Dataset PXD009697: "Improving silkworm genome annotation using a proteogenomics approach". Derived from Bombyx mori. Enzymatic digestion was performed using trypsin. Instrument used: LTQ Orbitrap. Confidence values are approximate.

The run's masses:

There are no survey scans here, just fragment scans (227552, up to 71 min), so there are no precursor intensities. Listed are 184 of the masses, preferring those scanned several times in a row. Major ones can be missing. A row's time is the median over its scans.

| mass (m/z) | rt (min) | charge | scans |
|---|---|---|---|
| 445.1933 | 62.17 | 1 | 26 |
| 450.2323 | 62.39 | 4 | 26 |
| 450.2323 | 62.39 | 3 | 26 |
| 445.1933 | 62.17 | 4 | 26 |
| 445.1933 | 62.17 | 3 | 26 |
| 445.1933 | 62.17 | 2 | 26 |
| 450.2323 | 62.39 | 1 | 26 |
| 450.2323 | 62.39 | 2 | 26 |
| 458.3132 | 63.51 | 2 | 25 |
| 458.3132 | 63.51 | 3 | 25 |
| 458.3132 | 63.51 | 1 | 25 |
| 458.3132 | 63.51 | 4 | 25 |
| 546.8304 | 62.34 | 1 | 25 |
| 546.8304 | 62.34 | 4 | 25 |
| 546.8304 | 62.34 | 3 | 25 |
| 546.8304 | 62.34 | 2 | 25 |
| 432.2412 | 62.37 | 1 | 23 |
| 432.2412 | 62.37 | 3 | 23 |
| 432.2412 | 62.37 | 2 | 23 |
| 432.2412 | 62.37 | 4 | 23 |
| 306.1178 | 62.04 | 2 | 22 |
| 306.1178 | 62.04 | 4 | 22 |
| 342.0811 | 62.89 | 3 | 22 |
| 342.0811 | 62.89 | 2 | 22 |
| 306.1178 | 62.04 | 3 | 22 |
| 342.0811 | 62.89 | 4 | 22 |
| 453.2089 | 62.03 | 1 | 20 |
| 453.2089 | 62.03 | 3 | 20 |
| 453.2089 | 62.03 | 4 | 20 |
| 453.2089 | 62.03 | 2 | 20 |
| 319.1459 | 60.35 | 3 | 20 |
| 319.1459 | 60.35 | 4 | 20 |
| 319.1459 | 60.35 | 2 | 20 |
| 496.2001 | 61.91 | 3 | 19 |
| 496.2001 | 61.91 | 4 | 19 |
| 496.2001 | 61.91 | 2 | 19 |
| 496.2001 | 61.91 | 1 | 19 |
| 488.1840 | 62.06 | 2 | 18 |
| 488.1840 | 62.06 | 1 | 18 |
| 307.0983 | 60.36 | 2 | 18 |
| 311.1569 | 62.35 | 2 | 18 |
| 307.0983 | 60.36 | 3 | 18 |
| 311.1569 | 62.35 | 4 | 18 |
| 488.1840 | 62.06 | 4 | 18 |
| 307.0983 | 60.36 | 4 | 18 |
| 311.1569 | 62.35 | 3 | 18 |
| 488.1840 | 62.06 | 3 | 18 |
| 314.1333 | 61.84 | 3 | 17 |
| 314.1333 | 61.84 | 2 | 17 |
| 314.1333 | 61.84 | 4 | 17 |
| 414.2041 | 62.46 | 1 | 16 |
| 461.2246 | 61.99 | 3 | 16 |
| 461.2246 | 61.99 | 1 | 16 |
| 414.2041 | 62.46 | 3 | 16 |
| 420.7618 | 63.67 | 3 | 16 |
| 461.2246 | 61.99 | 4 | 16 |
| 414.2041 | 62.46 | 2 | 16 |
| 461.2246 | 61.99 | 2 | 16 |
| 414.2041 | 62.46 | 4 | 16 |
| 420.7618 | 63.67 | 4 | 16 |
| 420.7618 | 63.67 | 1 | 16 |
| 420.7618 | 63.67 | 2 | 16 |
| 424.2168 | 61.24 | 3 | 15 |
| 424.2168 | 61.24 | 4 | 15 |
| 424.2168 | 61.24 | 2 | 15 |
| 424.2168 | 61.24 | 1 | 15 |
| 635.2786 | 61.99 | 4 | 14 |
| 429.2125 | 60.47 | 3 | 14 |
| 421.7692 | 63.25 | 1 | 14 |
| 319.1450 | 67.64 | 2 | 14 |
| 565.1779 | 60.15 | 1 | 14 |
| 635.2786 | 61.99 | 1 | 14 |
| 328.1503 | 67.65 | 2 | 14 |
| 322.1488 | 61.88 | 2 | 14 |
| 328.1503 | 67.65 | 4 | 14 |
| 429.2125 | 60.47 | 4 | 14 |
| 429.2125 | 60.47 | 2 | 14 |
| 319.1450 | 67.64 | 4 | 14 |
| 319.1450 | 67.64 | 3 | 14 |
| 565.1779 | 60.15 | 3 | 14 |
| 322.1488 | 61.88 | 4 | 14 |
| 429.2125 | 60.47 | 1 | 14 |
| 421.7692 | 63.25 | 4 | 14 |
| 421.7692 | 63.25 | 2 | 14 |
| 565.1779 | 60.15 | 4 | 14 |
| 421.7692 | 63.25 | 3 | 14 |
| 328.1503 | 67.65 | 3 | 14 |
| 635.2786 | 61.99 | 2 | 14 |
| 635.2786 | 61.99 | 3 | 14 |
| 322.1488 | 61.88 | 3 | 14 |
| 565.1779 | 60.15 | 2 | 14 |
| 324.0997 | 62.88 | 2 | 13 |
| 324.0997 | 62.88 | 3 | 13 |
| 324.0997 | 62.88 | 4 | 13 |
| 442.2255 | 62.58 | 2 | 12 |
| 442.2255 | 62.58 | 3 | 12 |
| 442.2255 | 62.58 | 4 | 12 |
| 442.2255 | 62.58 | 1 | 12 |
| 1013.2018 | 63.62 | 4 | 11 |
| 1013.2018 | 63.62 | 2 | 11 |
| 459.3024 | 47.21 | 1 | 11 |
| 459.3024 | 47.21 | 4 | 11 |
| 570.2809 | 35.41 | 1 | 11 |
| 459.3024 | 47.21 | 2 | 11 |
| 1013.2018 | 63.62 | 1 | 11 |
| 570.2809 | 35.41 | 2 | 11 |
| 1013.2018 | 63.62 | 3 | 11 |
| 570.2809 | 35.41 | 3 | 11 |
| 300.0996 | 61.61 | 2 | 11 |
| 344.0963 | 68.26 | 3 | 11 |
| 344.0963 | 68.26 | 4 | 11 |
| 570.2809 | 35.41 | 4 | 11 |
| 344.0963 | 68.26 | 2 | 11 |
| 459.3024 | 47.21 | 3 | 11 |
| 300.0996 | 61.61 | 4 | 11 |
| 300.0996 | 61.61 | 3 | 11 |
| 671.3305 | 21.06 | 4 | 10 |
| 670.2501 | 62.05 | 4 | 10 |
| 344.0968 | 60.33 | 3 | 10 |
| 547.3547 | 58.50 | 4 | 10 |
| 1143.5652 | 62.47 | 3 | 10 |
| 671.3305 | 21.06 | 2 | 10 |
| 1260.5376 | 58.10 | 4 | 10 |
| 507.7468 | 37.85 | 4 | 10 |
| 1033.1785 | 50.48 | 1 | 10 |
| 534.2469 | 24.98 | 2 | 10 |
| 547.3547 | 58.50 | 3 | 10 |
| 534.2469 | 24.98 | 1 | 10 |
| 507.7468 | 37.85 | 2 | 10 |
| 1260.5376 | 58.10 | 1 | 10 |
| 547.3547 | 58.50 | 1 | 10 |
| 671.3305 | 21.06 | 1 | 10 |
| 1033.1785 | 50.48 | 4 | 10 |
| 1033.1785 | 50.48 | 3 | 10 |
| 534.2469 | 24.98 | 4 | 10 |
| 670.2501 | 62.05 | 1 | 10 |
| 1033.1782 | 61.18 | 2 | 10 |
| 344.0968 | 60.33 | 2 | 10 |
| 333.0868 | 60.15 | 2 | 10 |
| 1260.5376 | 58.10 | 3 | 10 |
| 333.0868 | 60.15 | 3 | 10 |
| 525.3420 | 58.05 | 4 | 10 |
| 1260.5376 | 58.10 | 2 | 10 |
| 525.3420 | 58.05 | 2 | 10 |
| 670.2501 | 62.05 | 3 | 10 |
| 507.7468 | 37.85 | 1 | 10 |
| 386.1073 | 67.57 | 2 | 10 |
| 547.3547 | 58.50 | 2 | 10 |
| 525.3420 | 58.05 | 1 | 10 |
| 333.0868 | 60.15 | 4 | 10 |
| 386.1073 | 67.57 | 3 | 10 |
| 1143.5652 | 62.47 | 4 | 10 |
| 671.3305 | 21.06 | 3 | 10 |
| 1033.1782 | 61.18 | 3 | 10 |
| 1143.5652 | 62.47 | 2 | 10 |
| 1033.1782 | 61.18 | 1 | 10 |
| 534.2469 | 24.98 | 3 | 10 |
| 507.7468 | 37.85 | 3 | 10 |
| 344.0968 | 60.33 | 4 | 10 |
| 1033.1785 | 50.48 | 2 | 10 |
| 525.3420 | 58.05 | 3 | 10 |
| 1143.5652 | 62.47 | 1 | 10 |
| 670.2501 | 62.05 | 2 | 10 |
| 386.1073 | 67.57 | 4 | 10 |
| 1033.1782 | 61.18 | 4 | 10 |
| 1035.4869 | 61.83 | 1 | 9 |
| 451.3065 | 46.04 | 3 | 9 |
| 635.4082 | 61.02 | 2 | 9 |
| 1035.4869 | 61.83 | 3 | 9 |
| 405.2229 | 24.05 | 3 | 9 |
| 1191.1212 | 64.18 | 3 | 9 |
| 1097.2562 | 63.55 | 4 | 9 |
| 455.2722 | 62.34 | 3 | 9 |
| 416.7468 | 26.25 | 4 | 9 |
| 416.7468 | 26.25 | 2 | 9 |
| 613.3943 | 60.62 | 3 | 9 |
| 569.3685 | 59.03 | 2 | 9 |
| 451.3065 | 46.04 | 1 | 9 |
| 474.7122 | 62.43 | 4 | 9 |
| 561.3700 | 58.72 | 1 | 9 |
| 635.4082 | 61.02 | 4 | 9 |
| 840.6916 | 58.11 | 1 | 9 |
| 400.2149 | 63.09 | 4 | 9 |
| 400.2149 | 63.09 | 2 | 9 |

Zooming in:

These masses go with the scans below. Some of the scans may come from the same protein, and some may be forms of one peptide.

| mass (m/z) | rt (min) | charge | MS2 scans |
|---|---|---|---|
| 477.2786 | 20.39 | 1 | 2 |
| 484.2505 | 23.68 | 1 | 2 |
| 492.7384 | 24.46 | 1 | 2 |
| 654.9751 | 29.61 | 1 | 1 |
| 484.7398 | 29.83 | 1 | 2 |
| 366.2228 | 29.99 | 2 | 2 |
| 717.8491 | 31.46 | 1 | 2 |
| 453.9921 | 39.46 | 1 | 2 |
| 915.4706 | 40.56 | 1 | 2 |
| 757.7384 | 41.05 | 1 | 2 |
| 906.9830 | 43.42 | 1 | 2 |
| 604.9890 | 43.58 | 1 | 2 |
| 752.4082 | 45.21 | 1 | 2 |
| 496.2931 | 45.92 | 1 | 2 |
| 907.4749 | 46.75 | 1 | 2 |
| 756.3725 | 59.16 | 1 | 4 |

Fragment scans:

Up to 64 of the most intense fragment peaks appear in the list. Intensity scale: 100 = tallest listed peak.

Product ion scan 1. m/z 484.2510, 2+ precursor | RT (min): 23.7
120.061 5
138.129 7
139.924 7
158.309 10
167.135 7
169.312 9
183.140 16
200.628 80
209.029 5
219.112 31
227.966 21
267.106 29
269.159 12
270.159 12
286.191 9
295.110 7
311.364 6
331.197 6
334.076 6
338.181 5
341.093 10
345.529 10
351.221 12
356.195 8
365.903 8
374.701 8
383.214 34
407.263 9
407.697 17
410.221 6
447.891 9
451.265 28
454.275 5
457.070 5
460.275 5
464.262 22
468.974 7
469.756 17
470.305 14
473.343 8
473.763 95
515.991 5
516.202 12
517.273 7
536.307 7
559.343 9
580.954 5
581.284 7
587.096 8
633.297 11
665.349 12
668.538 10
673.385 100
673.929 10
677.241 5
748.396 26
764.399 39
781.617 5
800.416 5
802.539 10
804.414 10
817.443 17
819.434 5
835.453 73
Candidates: {"YMNVDVVK": "70%"}
Fragment matches:
b2	295.110
y4	460.275
y5	559.343
y6	673.385

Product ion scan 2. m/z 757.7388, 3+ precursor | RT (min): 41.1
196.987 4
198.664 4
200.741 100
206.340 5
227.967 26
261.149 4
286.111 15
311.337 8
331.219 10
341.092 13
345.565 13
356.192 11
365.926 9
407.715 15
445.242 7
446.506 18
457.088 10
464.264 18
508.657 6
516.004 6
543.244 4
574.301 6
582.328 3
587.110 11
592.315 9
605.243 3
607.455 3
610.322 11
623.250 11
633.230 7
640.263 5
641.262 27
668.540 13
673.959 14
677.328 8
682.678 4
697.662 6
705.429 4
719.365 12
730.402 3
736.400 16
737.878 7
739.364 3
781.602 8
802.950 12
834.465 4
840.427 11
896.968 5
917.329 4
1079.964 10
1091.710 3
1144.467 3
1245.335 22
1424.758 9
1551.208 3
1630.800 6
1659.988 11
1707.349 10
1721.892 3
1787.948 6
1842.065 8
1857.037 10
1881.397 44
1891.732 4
Candidates: {"LLDHILQ[Deamidated]PTM[Oxidation]FEDIKEIAK": "40%"}
Fragment matches:
b6	705.429
y12(2+)	719.365
precursor-CH4SO(3+)	736.400
b7	834.465
y14(2+)	840.427
y15(2+)	896.968

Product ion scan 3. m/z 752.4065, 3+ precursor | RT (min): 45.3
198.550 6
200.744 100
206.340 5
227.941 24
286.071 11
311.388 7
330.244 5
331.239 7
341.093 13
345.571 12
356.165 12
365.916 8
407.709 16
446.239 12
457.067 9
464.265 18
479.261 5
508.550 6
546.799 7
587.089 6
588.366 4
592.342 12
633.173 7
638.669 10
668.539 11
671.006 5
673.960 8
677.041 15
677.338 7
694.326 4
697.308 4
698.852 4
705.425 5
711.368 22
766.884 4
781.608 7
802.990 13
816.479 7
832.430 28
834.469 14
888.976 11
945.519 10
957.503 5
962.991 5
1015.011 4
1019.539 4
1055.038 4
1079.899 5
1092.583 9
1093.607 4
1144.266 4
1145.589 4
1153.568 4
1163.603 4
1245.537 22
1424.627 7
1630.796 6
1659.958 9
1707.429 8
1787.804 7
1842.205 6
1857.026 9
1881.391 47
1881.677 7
Candidates: {"LLDHILQ[Deamidated]PTMFEDIKEIAK": "99%"}
Fragment matches:
y3	331.239
y8-H2O(2+)	464.265
b4	479.261
y9(2+)	546.799
y5	588.366
b5	592.342
y16(3+)	638.669
b6	705.425
y12(2+)	711.368
y13-H2O(2+)	766.884
y7	816.479
y14(2+)	832.430
b7	834.469
y15(2+)	888.976
y8	945.519
y16(2+)	957.503
b16(2+)	962.991
y17(2+)	1015.011
b17(2+)	1019.539
b18(2+)	1055.038
y9	1092.583
b10-H2O	1145.589
b10	1163.603

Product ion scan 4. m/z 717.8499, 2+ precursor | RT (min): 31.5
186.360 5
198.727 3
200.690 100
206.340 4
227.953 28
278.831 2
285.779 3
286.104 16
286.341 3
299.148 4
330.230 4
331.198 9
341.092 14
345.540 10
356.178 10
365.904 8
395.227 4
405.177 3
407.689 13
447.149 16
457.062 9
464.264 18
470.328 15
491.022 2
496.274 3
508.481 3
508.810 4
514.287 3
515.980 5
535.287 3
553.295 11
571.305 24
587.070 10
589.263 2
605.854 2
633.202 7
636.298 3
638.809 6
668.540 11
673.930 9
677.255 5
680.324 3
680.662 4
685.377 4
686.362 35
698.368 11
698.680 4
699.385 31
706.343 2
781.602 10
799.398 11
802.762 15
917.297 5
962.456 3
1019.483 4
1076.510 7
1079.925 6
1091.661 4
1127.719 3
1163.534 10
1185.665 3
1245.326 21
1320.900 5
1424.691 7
Candidates: {"SAISGGYGTM[Oxidation]VFTK": "90%"}
Fragment matches:
y3	395.227
b7	636.298
y12(2+)	638.809
y7	799.398
y8	962.456
y9	1019.483
y10	1076.510
y11	1163.534

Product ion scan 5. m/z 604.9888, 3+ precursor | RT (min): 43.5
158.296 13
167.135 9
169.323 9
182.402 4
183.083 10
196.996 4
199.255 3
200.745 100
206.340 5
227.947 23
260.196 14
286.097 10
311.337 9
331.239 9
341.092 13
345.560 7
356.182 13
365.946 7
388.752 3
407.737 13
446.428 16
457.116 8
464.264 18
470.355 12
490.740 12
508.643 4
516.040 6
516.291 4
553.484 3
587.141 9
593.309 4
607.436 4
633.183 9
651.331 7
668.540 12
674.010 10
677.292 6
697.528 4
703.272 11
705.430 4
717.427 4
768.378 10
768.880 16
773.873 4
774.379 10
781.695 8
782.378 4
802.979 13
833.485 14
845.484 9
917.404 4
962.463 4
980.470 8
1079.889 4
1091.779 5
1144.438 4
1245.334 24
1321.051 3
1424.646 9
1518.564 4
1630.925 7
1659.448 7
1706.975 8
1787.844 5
Candidates: {"LLDHILQPTMFEDIK": "80%"}
Fragment matches:
y2	260.196
y8(2+)	490.740
b9(2+)	516.291
y5	651.331
b6	705.430
b13-H2O(2+)	768.378
b13-NH3(2+)	768.880
y6	782.378
b7	833.485
y8-H2O	962.463
y8	980.470

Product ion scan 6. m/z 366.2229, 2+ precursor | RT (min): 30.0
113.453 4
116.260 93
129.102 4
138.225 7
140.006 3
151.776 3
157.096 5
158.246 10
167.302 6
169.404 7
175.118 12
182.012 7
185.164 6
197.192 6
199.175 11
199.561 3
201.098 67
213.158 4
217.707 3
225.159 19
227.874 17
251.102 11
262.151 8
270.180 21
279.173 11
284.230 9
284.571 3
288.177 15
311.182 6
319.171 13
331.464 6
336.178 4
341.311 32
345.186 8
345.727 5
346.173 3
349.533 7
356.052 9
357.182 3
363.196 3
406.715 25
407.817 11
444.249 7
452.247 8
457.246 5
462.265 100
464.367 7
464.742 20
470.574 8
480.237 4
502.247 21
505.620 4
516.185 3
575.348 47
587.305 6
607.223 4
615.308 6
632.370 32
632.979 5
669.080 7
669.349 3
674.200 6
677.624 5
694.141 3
Candidates: {"VGLVTSR": "99%"}
Fragment matches:
a2	129.102
b2	157.096
y1	175.118
y2	262.151
b3	270.180
y5-H2O(2+)	279.173
y5(2+)	288.177
y3-H2O	345.186
y3-NH3	346.173
y3	363.196
y4	462.265
y5	575.348
y6	632.370

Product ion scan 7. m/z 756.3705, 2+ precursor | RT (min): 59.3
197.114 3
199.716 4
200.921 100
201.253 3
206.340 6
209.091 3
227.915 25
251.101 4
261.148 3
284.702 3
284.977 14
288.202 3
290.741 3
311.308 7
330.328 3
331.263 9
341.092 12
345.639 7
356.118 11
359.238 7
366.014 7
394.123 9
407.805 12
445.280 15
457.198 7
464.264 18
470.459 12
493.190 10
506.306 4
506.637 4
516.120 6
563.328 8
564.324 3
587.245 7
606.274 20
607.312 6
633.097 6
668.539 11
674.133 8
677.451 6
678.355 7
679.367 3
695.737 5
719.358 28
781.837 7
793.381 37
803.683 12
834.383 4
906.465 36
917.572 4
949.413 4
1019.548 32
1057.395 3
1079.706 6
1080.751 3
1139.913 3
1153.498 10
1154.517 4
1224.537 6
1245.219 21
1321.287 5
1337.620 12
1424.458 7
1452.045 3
Candidates: {"DYDVLLDDGFALR": "99%"}
Fragment matches:
a2	251.101
y2	288.202
y3	359.238
b3	394.123
b4	493.190
y4	506.306
y5	563.328
b5	606.274
y6	678.355
b6	719.358
y7	793.381
b7	834.383
y8	906.465
b8	949.413
y9	1019.548
b10	1153.498
b11	1224.537
b12	1337.620

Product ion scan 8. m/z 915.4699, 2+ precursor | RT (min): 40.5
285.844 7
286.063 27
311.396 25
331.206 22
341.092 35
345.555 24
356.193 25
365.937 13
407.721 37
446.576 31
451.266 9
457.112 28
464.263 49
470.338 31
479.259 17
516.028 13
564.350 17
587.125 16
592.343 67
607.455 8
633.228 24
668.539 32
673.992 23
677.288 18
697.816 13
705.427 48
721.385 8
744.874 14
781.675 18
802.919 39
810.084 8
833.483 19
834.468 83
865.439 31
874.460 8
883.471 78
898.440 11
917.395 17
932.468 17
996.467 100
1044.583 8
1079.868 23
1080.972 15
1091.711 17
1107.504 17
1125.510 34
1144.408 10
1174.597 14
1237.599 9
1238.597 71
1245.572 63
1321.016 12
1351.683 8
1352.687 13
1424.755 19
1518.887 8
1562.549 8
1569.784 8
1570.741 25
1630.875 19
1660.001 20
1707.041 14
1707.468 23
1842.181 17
Against scan 3, the neutral mass is about 425.27 Da lighter. Shared peaks include scan 3's b4, b5, b6 and b7. Shifted by that mass, divided by the ion's charge: scan 3's y16(2+) to 744.874 (y12(2+) here).
Candidates: {"LLDHILQ[Deamidated]PTM[Oxidation]FEDIK": "90%"}
Fragment matches:
a4	451.266
b4	479.259
a5	564.350
b5	592.343
b6	705.427
y12(2+)	744.874
b7	834.468
precursor-CH4SO(2+)	883.471
y8-CH4SO	932.468
y8	996.467
y9-H2O	1107.504
y9	1125.510
y10-CH4SO	1174.597
y10	1238.597
y11	1351.683
b13	1570.741

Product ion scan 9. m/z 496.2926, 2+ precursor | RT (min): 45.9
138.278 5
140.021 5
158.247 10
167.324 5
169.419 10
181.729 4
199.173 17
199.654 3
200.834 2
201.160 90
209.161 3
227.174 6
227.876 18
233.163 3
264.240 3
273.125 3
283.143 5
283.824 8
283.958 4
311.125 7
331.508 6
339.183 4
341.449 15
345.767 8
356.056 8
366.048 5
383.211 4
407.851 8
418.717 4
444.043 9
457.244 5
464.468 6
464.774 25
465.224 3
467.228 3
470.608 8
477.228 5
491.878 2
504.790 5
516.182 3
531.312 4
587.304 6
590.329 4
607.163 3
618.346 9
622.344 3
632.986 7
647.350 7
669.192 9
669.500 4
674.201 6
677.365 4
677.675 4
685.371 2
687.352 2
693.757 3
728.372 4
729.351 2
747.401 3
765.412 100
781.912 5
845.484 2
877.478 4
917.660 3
Candidates: {"LIFSGN[Deamidated]LVK": "90%"}
Fragment matches:
b2-H2O	209.161
b2	227.174
y7(2+)	383.211
y5	531.312
y6	618.346
y7-H2O	747.401
y7	765.412
b8	845.484

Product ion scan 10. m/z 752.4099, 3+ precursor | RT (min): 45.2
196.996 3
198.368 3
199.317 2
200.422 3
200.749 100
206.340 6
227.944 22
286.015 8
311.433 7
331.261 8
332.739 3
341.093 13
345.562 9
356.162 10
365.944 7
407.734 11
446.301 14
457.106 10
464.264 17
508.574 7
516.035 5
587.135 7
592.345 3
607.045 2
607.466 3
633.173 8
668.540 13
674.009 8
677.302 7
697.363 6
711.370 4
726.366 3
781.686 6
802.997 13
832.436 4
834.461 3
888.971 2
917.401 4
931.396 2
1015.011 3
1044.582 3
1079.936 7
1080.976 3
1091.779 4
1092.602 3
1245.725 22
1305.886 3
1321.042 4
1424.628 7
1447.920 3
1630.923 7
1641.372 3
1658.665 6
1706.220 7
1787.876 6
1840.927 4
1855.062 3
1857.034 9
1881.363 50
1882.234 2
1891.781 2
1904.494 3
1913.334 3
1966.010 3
Same neutral mass and time as scan 3, whose b5, b7, y9, y12(2+), y14(2+), y15(2+) and y17(2+) recur. So it is probably the same peptide, though this scan can't settle it alone.
Candidates: no reliable match

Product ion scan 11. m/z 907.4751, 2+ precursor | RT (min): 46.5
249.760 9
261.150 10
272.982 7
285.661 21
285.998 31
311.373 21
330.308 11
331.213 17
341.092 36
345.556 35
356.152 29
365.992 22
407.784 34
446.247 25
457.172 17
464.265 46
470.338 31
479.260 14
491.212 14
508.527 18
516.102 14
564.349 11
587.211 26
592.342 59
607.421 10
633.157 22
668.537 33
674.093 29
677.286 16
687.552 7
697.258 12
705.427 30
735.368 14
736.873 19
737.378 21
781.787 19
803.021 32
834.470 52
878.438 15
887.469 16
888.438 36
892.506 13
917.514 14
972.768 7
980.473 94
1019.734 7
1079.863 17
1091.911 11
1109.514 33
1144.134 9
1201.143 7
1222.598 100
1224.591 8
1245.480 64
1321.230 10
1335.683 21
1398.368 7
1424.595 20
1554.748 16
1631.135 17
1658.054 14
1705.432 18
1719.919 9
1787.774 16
Compared with scan 8, the neutral mass is about 15.99 Da lighter. Shared peaks include scan 8's b4, b5, b6 and b7. Shifted by that mass: that scan's b13 to 1554.748, y8 to 980.473, y9 to 1109.514, y10 to 1222.598, y11 to 1335.683.
Candidates: {"LLDHILQ[Deamidated]PTMFEDIK": "90%"}
Fragment matches:
b4	479.260
a5	564.349
b5	592.342
b6	705.427
y12(2+)	736.873
y12(2+) 13C	737.378
b7	834.470
y8	980.473
y9	1109.514
y10	1222.598
y11	1335.683
b13	1554.748

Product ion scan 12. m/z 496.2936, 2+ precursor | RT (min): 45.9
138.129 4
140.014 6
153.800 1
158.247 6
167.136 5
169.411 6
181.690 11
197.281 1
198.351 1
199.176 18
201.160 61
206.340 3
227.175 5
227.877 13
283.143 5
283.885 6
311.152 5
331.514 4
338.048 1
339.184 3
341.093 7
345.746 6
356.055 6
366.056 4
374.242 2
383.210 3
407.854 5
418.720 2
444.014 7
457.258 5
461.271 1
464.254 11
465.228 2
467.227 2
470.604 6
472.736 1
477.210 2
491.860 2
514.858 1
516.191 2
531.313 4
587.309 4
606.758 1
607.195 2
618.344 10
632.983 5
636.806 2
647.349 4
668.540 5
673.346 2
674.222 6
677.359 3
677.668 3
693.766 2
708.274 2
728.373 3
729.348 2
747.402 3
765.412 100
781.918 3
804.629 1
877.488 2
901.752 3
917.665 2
The same neutral mass and time as scan 9, whose b2, y5, y6, y7 and y7(2+) are here too. So it is probably the same peptide, although on its own this scan gives no match.
Candidates: unidentified

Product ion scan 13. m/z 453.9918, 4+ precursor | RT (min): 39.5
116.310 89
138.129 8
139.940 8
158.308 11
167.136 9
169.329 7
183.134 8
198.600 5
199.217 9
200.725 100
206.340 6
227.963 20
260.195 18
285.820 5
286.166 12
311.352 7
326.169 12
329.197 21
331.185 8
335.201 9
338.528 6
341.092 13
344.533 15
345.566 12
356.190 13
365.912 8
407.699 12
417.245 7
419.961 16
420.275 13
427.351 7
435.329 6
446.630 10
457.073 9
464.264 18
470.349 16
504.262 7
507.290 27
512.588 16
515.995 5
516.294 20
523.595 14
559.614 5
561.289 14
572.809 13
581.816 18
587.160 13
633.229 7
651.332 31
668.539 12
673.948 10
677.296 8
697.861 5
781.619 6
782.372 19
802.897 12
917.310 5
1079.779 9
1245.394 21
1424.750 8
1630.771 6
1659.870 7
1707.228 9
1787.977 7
Candidates: {"LLDHILQPTMFEDIK": "65%"}
Fragment matches:
y2	260.195
y5(2+)	326.169
b7(2+)	417.245
y4	504.262
b9-H2O(2+)	507.290
b9(2+)	516.294
b10-H2O(2+)	572.809
b10(2+)	581.816
y5	651.332
y6	782.372

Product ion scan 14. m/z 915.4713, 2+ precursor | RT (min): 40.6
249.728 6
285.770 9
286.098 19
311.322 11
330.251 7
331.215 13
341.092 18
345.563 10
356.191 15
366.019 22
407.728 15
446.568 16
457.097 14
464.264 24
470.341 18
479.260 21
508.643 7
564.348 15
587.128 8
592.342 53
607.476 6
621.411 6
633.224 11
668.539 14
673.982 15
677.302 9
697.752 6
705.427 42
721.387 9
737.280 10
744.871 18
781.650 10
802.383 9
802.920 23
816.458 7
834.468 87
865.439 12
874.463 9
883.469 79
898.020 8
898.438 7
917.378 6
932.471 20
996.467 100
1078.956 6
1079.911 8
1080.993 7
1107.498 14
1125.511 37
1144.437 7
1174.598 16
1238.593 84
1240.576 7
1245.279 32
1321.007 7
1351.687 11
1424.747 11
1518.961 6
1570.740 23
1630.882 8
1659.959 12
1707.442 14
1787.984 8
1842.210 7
The same precursor as scan 8 and at about the same time. The peaks in common include scan 8's b6, b7, b13, y8, y9, y10, y11 and y12(2+).
Candidates: {"LLDHILQ[Deamidated]PTM[Oxidation]FEDIK": "99%"}
Fragment matches:
b4	479.260
a5	564.348
b5	592.342
b6	705.427
internal PTM[Oxidation]FED	737.280
y12(2+)	744.871
y13(2+)	802.383
b7-H2O	816.458
b7	834.468
precursor-CH4SO(2+)	883.469
y8-CH4SO	932.471
y8	996.467
y9-H2O	1107.498
y9	1125.511
y10-CH4SO	1174.598
y10	1238.593
y11	1351.687
b13	1570.740

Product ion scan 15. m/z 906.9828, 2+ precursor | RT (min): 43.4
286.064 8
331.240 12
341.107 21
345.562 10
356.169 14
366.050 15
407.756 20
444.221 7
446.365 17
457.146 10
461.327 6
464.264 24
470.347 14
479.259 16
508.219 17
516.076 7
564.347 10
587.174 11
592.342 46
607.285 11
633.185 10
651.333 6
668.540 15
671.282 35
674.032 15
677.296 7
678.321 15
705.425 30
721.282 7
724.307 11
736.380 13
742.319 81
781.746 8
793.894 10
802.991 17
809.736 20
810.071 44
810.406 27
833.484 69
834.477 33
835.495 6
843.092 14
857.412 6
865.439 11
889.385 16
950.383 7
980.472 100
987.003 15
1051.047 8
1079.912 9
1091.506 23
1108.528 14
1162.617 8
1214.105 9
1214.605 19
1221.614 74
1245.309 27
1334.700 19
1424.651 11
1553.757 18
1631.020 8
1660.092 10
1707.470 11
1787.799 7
Compared with scan 11, the neutral mass is about 0.98 Da lighter. Shared peaks include that scan's b4, b5, b6 and y8. Shifted by that mass: scan 11's b7 to 833.484, b13 to 1553.757, y9 to 1108.528, y10 to 1221.614, y11 to 1334.700.
Candidates: {"LLDHILQPTMFEDIK": "99%"}
Fragment matches:
b4	479.259
a5	564.347
b5	592.342
y5	651.333
b6	705.425
internal PTMFED	721.282
y12(2+)	736.380
y13(2+)	793.894
b7	833.484
y8	980.472
y9-NH3	1091.506
y9	1108.528
b10	1162.617
y10	1221.614
y11	1334.700
b13	1553.757

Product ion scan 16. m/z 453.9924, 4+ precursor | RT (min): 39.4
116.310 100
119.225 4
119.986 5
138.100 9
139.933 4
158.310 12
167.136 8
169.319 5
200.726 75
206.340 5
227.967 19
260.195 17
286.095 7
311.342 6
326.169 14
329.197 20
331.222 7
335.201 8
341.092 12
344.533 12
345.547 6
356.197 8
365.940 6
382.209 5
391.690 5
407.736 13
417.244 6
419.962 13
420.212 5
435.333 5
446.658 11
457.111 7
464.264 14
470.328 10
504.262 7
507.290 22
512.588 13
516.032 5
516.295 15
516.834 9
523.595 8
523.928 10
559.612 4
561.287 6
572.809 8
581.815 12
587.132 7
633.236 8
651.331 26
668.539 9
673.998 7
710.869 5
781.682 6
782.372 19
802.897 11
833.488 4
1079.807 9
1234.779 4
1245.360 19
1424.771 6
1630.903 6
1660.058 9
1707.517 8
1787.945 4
Candidates: {"LLDHILQPTMFEDIK": "75%"}
Fragment matches:
y2	260.195
y5(2+)	326.169
y6(2+)	391.690
b7(2+)	417.244
y4	504.262
b9-H2O(2+)	507.290
b9(2+)	516.295
b10-H2O(2+)	572.809
b10(2+)	581.815
y5	651.331
b12-H2O(2+)	710.869
y6	782.372
b7	833.488

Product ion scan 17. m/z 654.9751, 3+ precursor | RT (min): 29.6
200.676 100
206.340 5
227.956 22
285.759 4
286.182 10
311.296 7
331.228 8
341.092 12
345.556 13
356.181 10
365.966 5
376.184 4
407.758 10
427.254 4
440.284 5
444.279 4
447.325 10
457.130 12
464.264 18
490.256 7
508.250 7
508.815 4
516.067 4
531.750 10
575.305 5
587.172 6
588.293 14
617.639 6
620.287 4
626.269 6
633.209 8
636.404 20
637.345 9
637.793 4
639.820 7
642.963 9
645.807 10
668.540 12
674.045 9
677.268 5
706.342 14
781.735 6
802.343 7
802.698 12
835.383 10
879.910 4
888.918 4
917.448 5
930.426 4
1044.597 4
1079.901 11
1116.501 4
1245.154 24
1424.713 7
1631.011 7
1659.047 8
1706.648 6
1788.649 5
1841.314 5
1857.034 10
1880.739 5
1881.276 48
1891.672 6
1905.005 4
Candidates: {"GETFVHTNELQ[Deamidated]MEEAVK": "70%"}
Fragment matches:
y5	575.305
b11-H2O(2+)	620.287
y11-H2O(2+)	637.793
y6	706.342
y7	835.383
y15-H2O(2+)	879.910
y15(2+)	888.918

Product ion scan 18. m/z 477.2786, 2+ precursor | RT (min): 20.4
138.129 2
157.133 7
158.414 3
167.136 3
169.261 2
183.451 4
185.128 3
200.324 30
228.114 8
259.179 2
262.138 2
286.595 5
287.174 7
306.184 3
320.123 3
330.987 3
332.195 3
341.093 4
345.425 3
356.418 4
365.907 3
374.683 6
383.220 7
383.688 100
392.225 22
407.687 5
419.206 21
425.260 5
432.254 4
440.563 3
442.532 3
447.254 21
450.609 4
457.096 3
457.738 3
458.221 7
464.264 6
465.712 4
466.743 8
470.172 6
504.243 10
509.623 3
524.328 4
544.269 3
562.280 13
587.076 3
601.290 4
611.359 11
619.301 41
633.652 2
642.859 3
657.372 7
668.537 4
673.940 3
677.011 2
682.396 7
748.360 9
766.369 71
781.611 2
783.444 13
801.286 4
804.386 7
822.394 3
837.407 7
Candidates: {"AVTASVHLR": "90%"}
Fragment matches:
y5(2+)	306.184
y7-H2O(2+)	383.220
y7(2+)	392.225
y3	425.260
y4	524.328
y5	611.359
y6	682.396
y7	783.444

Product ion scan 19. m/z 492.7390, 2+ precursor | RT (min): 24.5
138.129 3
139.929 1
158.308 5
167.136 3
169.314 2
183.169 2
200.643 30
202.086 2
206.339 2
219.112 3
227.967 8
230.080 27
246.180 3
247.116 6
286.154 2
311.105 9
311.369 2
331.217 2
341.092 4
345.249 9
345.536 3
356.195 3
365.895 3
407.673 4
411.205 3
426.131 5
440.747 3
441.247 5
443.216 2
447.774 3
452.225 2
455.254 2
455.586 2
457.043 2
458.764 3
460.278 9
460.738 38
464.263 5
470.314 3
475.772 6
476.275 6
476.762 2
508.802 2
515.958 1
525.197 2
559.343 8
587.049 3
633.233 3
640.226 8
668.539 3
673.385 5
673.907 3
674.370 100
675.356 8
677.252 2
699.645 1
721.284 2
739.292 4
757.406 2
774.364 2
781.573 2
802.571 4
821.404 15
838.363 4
Candidates: {"YM[Oxidation]N[Deamidated]VDVVK": "99%"}
Fragment matches:
y2	246.180
b2	311.105
y3	345.249
y7(2+)	411.205
b3	426.131
y4	460.278
precursor-CH4SO(2+)	460.738
b4	525.197
y5	559.343
b5	640.226
y6	674.370
b6-H2O	721.284
b6	739.292
y7-CH4SO	757.406
b7-CH4SO	774.364
y7	821.404
b7	838.363

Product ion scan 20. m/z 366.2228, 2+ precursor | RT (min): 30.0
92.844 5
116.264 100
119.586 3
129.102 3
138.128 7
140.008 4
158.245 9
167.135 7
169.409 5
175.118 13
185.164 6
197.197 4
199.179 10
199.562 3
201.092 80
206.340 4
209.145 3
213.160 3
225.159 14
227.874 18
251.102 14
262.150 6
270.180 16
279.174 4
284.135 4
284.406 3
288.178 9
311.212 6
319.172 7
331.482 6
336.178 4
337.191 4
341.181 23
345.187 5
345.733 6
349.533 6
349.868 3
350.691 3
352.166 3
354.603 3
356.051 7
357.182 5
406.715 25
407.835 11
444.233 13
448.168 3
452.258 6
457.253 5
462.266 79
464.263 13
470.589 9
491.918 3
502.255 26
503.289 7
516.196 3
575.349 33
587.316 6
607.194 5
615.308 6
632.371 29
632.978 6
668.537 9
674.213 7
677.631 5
Same precursor as scan 6 and at about the same time. Recurring here: that scan's b3, y1, y2, y4, y5, y5(2+) and y6.
Candidates: {"VGLVTSR": "95%"}
Fragment matches:
a2	129.102
y1	175.118
y2	262.150
b3	270.180
y5-H2O(2+)	279.174
y5(2+)	288.178
y3-H2O	345.187
y4	462.266
y5	575.349
y6	632.371

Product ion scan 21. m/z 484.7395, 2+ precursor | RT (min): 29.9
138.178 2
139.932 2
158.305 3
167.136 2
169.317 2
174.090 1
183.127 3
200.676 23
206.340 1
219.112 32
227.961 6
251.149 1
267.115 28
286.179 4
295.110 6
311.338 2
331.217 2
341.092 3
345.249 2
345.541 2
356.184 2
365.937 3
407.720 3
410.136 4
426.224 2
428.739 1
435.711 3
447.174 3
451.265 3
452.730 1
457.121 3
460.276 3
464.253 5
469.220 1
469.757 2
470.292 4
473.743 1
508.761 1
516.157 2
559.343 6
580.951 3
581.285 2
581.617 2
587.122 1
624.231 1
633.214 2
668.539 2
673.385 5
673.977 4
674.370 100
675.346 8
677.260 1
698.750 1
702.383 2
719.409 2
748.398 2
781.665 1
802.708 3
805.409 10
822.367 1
Against scan 19, the neutral mass is about 16.00 Da lighter. Recurring here: that scan's y3, y4, y5 and y6. Shifted by that mass: scan 19's b2 to 295.110, b3 to 410.136, b5 to 624.231, b7 to 822.367, y7 to 805.409.
Candidates: {"YMN[Deamidated]VDVVK": "99%"}
Fragment matches:
a2	267.115
b2	295.110
y3	345.249
b3	410.136
y4	460.276
y5	559.343
b5	624.231
y6	674.370
y7	805.409
b7	822.367

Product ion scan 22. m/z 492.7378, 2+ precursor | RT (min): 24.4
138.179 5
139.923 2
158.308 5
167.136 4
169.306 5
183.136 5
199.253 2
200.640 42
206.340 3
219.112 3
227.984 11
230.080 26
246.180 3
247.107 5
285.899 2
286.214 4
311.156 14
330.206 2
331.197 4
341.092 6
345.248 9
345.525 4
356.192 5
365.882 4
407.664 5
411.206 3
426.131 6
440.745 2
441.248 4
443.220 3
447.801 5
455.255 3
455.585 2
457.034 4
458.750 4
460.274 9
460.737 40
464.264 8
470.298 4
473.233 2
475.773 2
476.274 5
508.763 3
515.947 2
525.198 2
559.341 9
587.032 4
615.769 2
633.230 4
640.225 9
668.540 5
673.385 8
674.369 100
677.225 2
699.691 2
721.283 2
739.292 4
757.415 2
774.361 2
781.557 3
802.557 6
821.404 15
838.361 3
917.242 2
The same precursor as scan 19 and at about the same time. Recurring here: that scan's b7, y2, y3, y4, y5, y6, y7 and y7(2+).
Candidates: {"YM[Oxidation]N[Deamidated]VDVVK": "99%"}
Fragment matches:
y2	246.180
b2-CH4SO	247.107
y3	345.248
y7(2+)	411.206
b3	426.131
y4	460.274
precursor-CH4SO(2+)	460.737
b4	525.198
y5	559.341
b5	640.225
y6	674.369
b6-H2O	721.283
b6	739.292
b7-CH4SO	774.361
y7	821.404
b7	838.361

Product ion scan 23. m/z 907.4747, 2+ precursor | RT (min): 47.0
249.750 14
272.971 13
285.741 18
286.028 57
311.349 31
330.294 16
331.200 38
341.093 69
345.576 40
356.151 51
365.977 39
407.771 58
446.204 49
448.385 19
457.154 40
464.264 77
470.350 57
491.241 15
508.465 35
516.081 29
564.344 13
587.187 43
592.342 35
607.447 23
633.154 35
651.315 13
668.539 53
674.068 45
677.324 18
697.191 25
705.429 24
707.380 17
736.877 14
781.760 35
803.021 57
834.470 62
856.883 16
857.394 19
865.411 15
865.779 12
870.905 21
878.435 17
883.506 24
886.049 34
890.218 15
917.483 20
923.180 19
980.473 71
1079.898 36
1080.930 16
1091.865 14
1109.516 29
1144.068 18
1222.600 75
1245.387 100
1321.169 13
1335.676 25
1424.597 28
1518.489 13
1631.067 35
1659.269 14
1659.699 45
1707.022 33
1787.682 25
The same precursor as scan 11 and at about the same time. The peaks in common include that scan's b5, b6, b7, y8, y9, y10, y11 and y12(2+).
Candidates: {"LLDHILQ[Deamidated]PTMFEDIK": "80%"}
Fragment matches:
b5	592.342
b6	705.429
y12(2+)	736.877
b7	834.470
y7-H2O	865.411
y8	980.473
y9	1109.516
y10	1222.600
y11	1335.676

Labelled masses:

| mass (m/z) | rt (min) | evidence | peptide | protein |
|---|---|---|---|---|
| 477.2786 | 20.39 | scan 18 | AVTASVHLR | Microvitellogenin-like (A0A8R2DPG3) |
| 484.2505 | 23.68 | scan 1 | YMNVDVVK (uncertain) | SP1, if the peptide is right |
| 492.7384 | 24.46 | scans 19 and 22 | YM[Oxidation]N[Deamidated]VDVVK | SP1 |
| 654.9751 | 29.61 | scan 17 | GETFVHTNELQ[Deamidated]MEEAVK (uncertain) | SP1, if the peptide is right |
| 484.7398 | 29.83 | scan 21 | YMN[Deamidated]VDVVK | SP1 |
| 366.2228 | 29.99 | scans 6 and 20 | VGLVTSR | Microvitellogenin-like (A0A8R2DPG3) |
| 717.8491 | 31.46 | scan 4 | SAISGGYGTM[Oxidation]VFTK | SP1 |
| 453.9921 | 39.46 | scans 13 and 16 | LLDHILQPTMFEDIK (uncertain) | SP1, if the peptide is right |
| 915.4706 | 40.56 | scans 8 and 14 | LLDHILQ[Deamidated]PTM[Oxidation]FEDIK | SP1 |
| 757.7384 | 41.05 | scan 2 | LLDHILQ[Deamidated]PTM[Oxidation]FEDIKEIAK (only a guess) | SP1, if the peptide is right |
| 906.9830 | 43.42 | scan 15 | LLDHILQPTMFEDIK | SP1 |
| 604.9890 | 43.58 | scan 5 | LLDHILQPTMFEDIK (uncertain) | SP1, if the peptide is right |
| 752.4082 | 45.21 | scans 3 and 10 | LLDHILQ[Deamidated]PTMFEDIKEIAK | SP1 |
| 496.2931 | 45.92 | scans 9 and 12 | LIFSGN[Deamidated]LVK | Microvitellogenin-like (A0A8R2DPG3) |
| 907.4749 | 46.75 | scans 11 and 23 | LLDHILQ[Deamidated]PTMFEDIK | SP1 |
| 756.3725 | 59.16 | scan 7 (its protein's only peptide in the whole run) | DYDVLLDDGFALR | thioredoxin-dependent peroxiredoxin (Q1HPQ1) (rests on one peptide) |

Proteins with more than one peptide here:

- Scans 3, 4, 8, 11, 14, 15, 19, 21 and 22: 4 peptides of Sex-specific storage-protein 1 (SP1, P09179). These scans cover residues 16-29, 47-65 and 76-83 of its 747 residues. Scans 1, 2, 5, 13, 16, 17 and 23 may belong here too.
- Scans 6, 9, 18 and 20: 3 peptides of Microvitellogenin-like (A0A8R2DPG3). These scans cover residues 21-27, 46-54 and 104-112 of its 261 residues.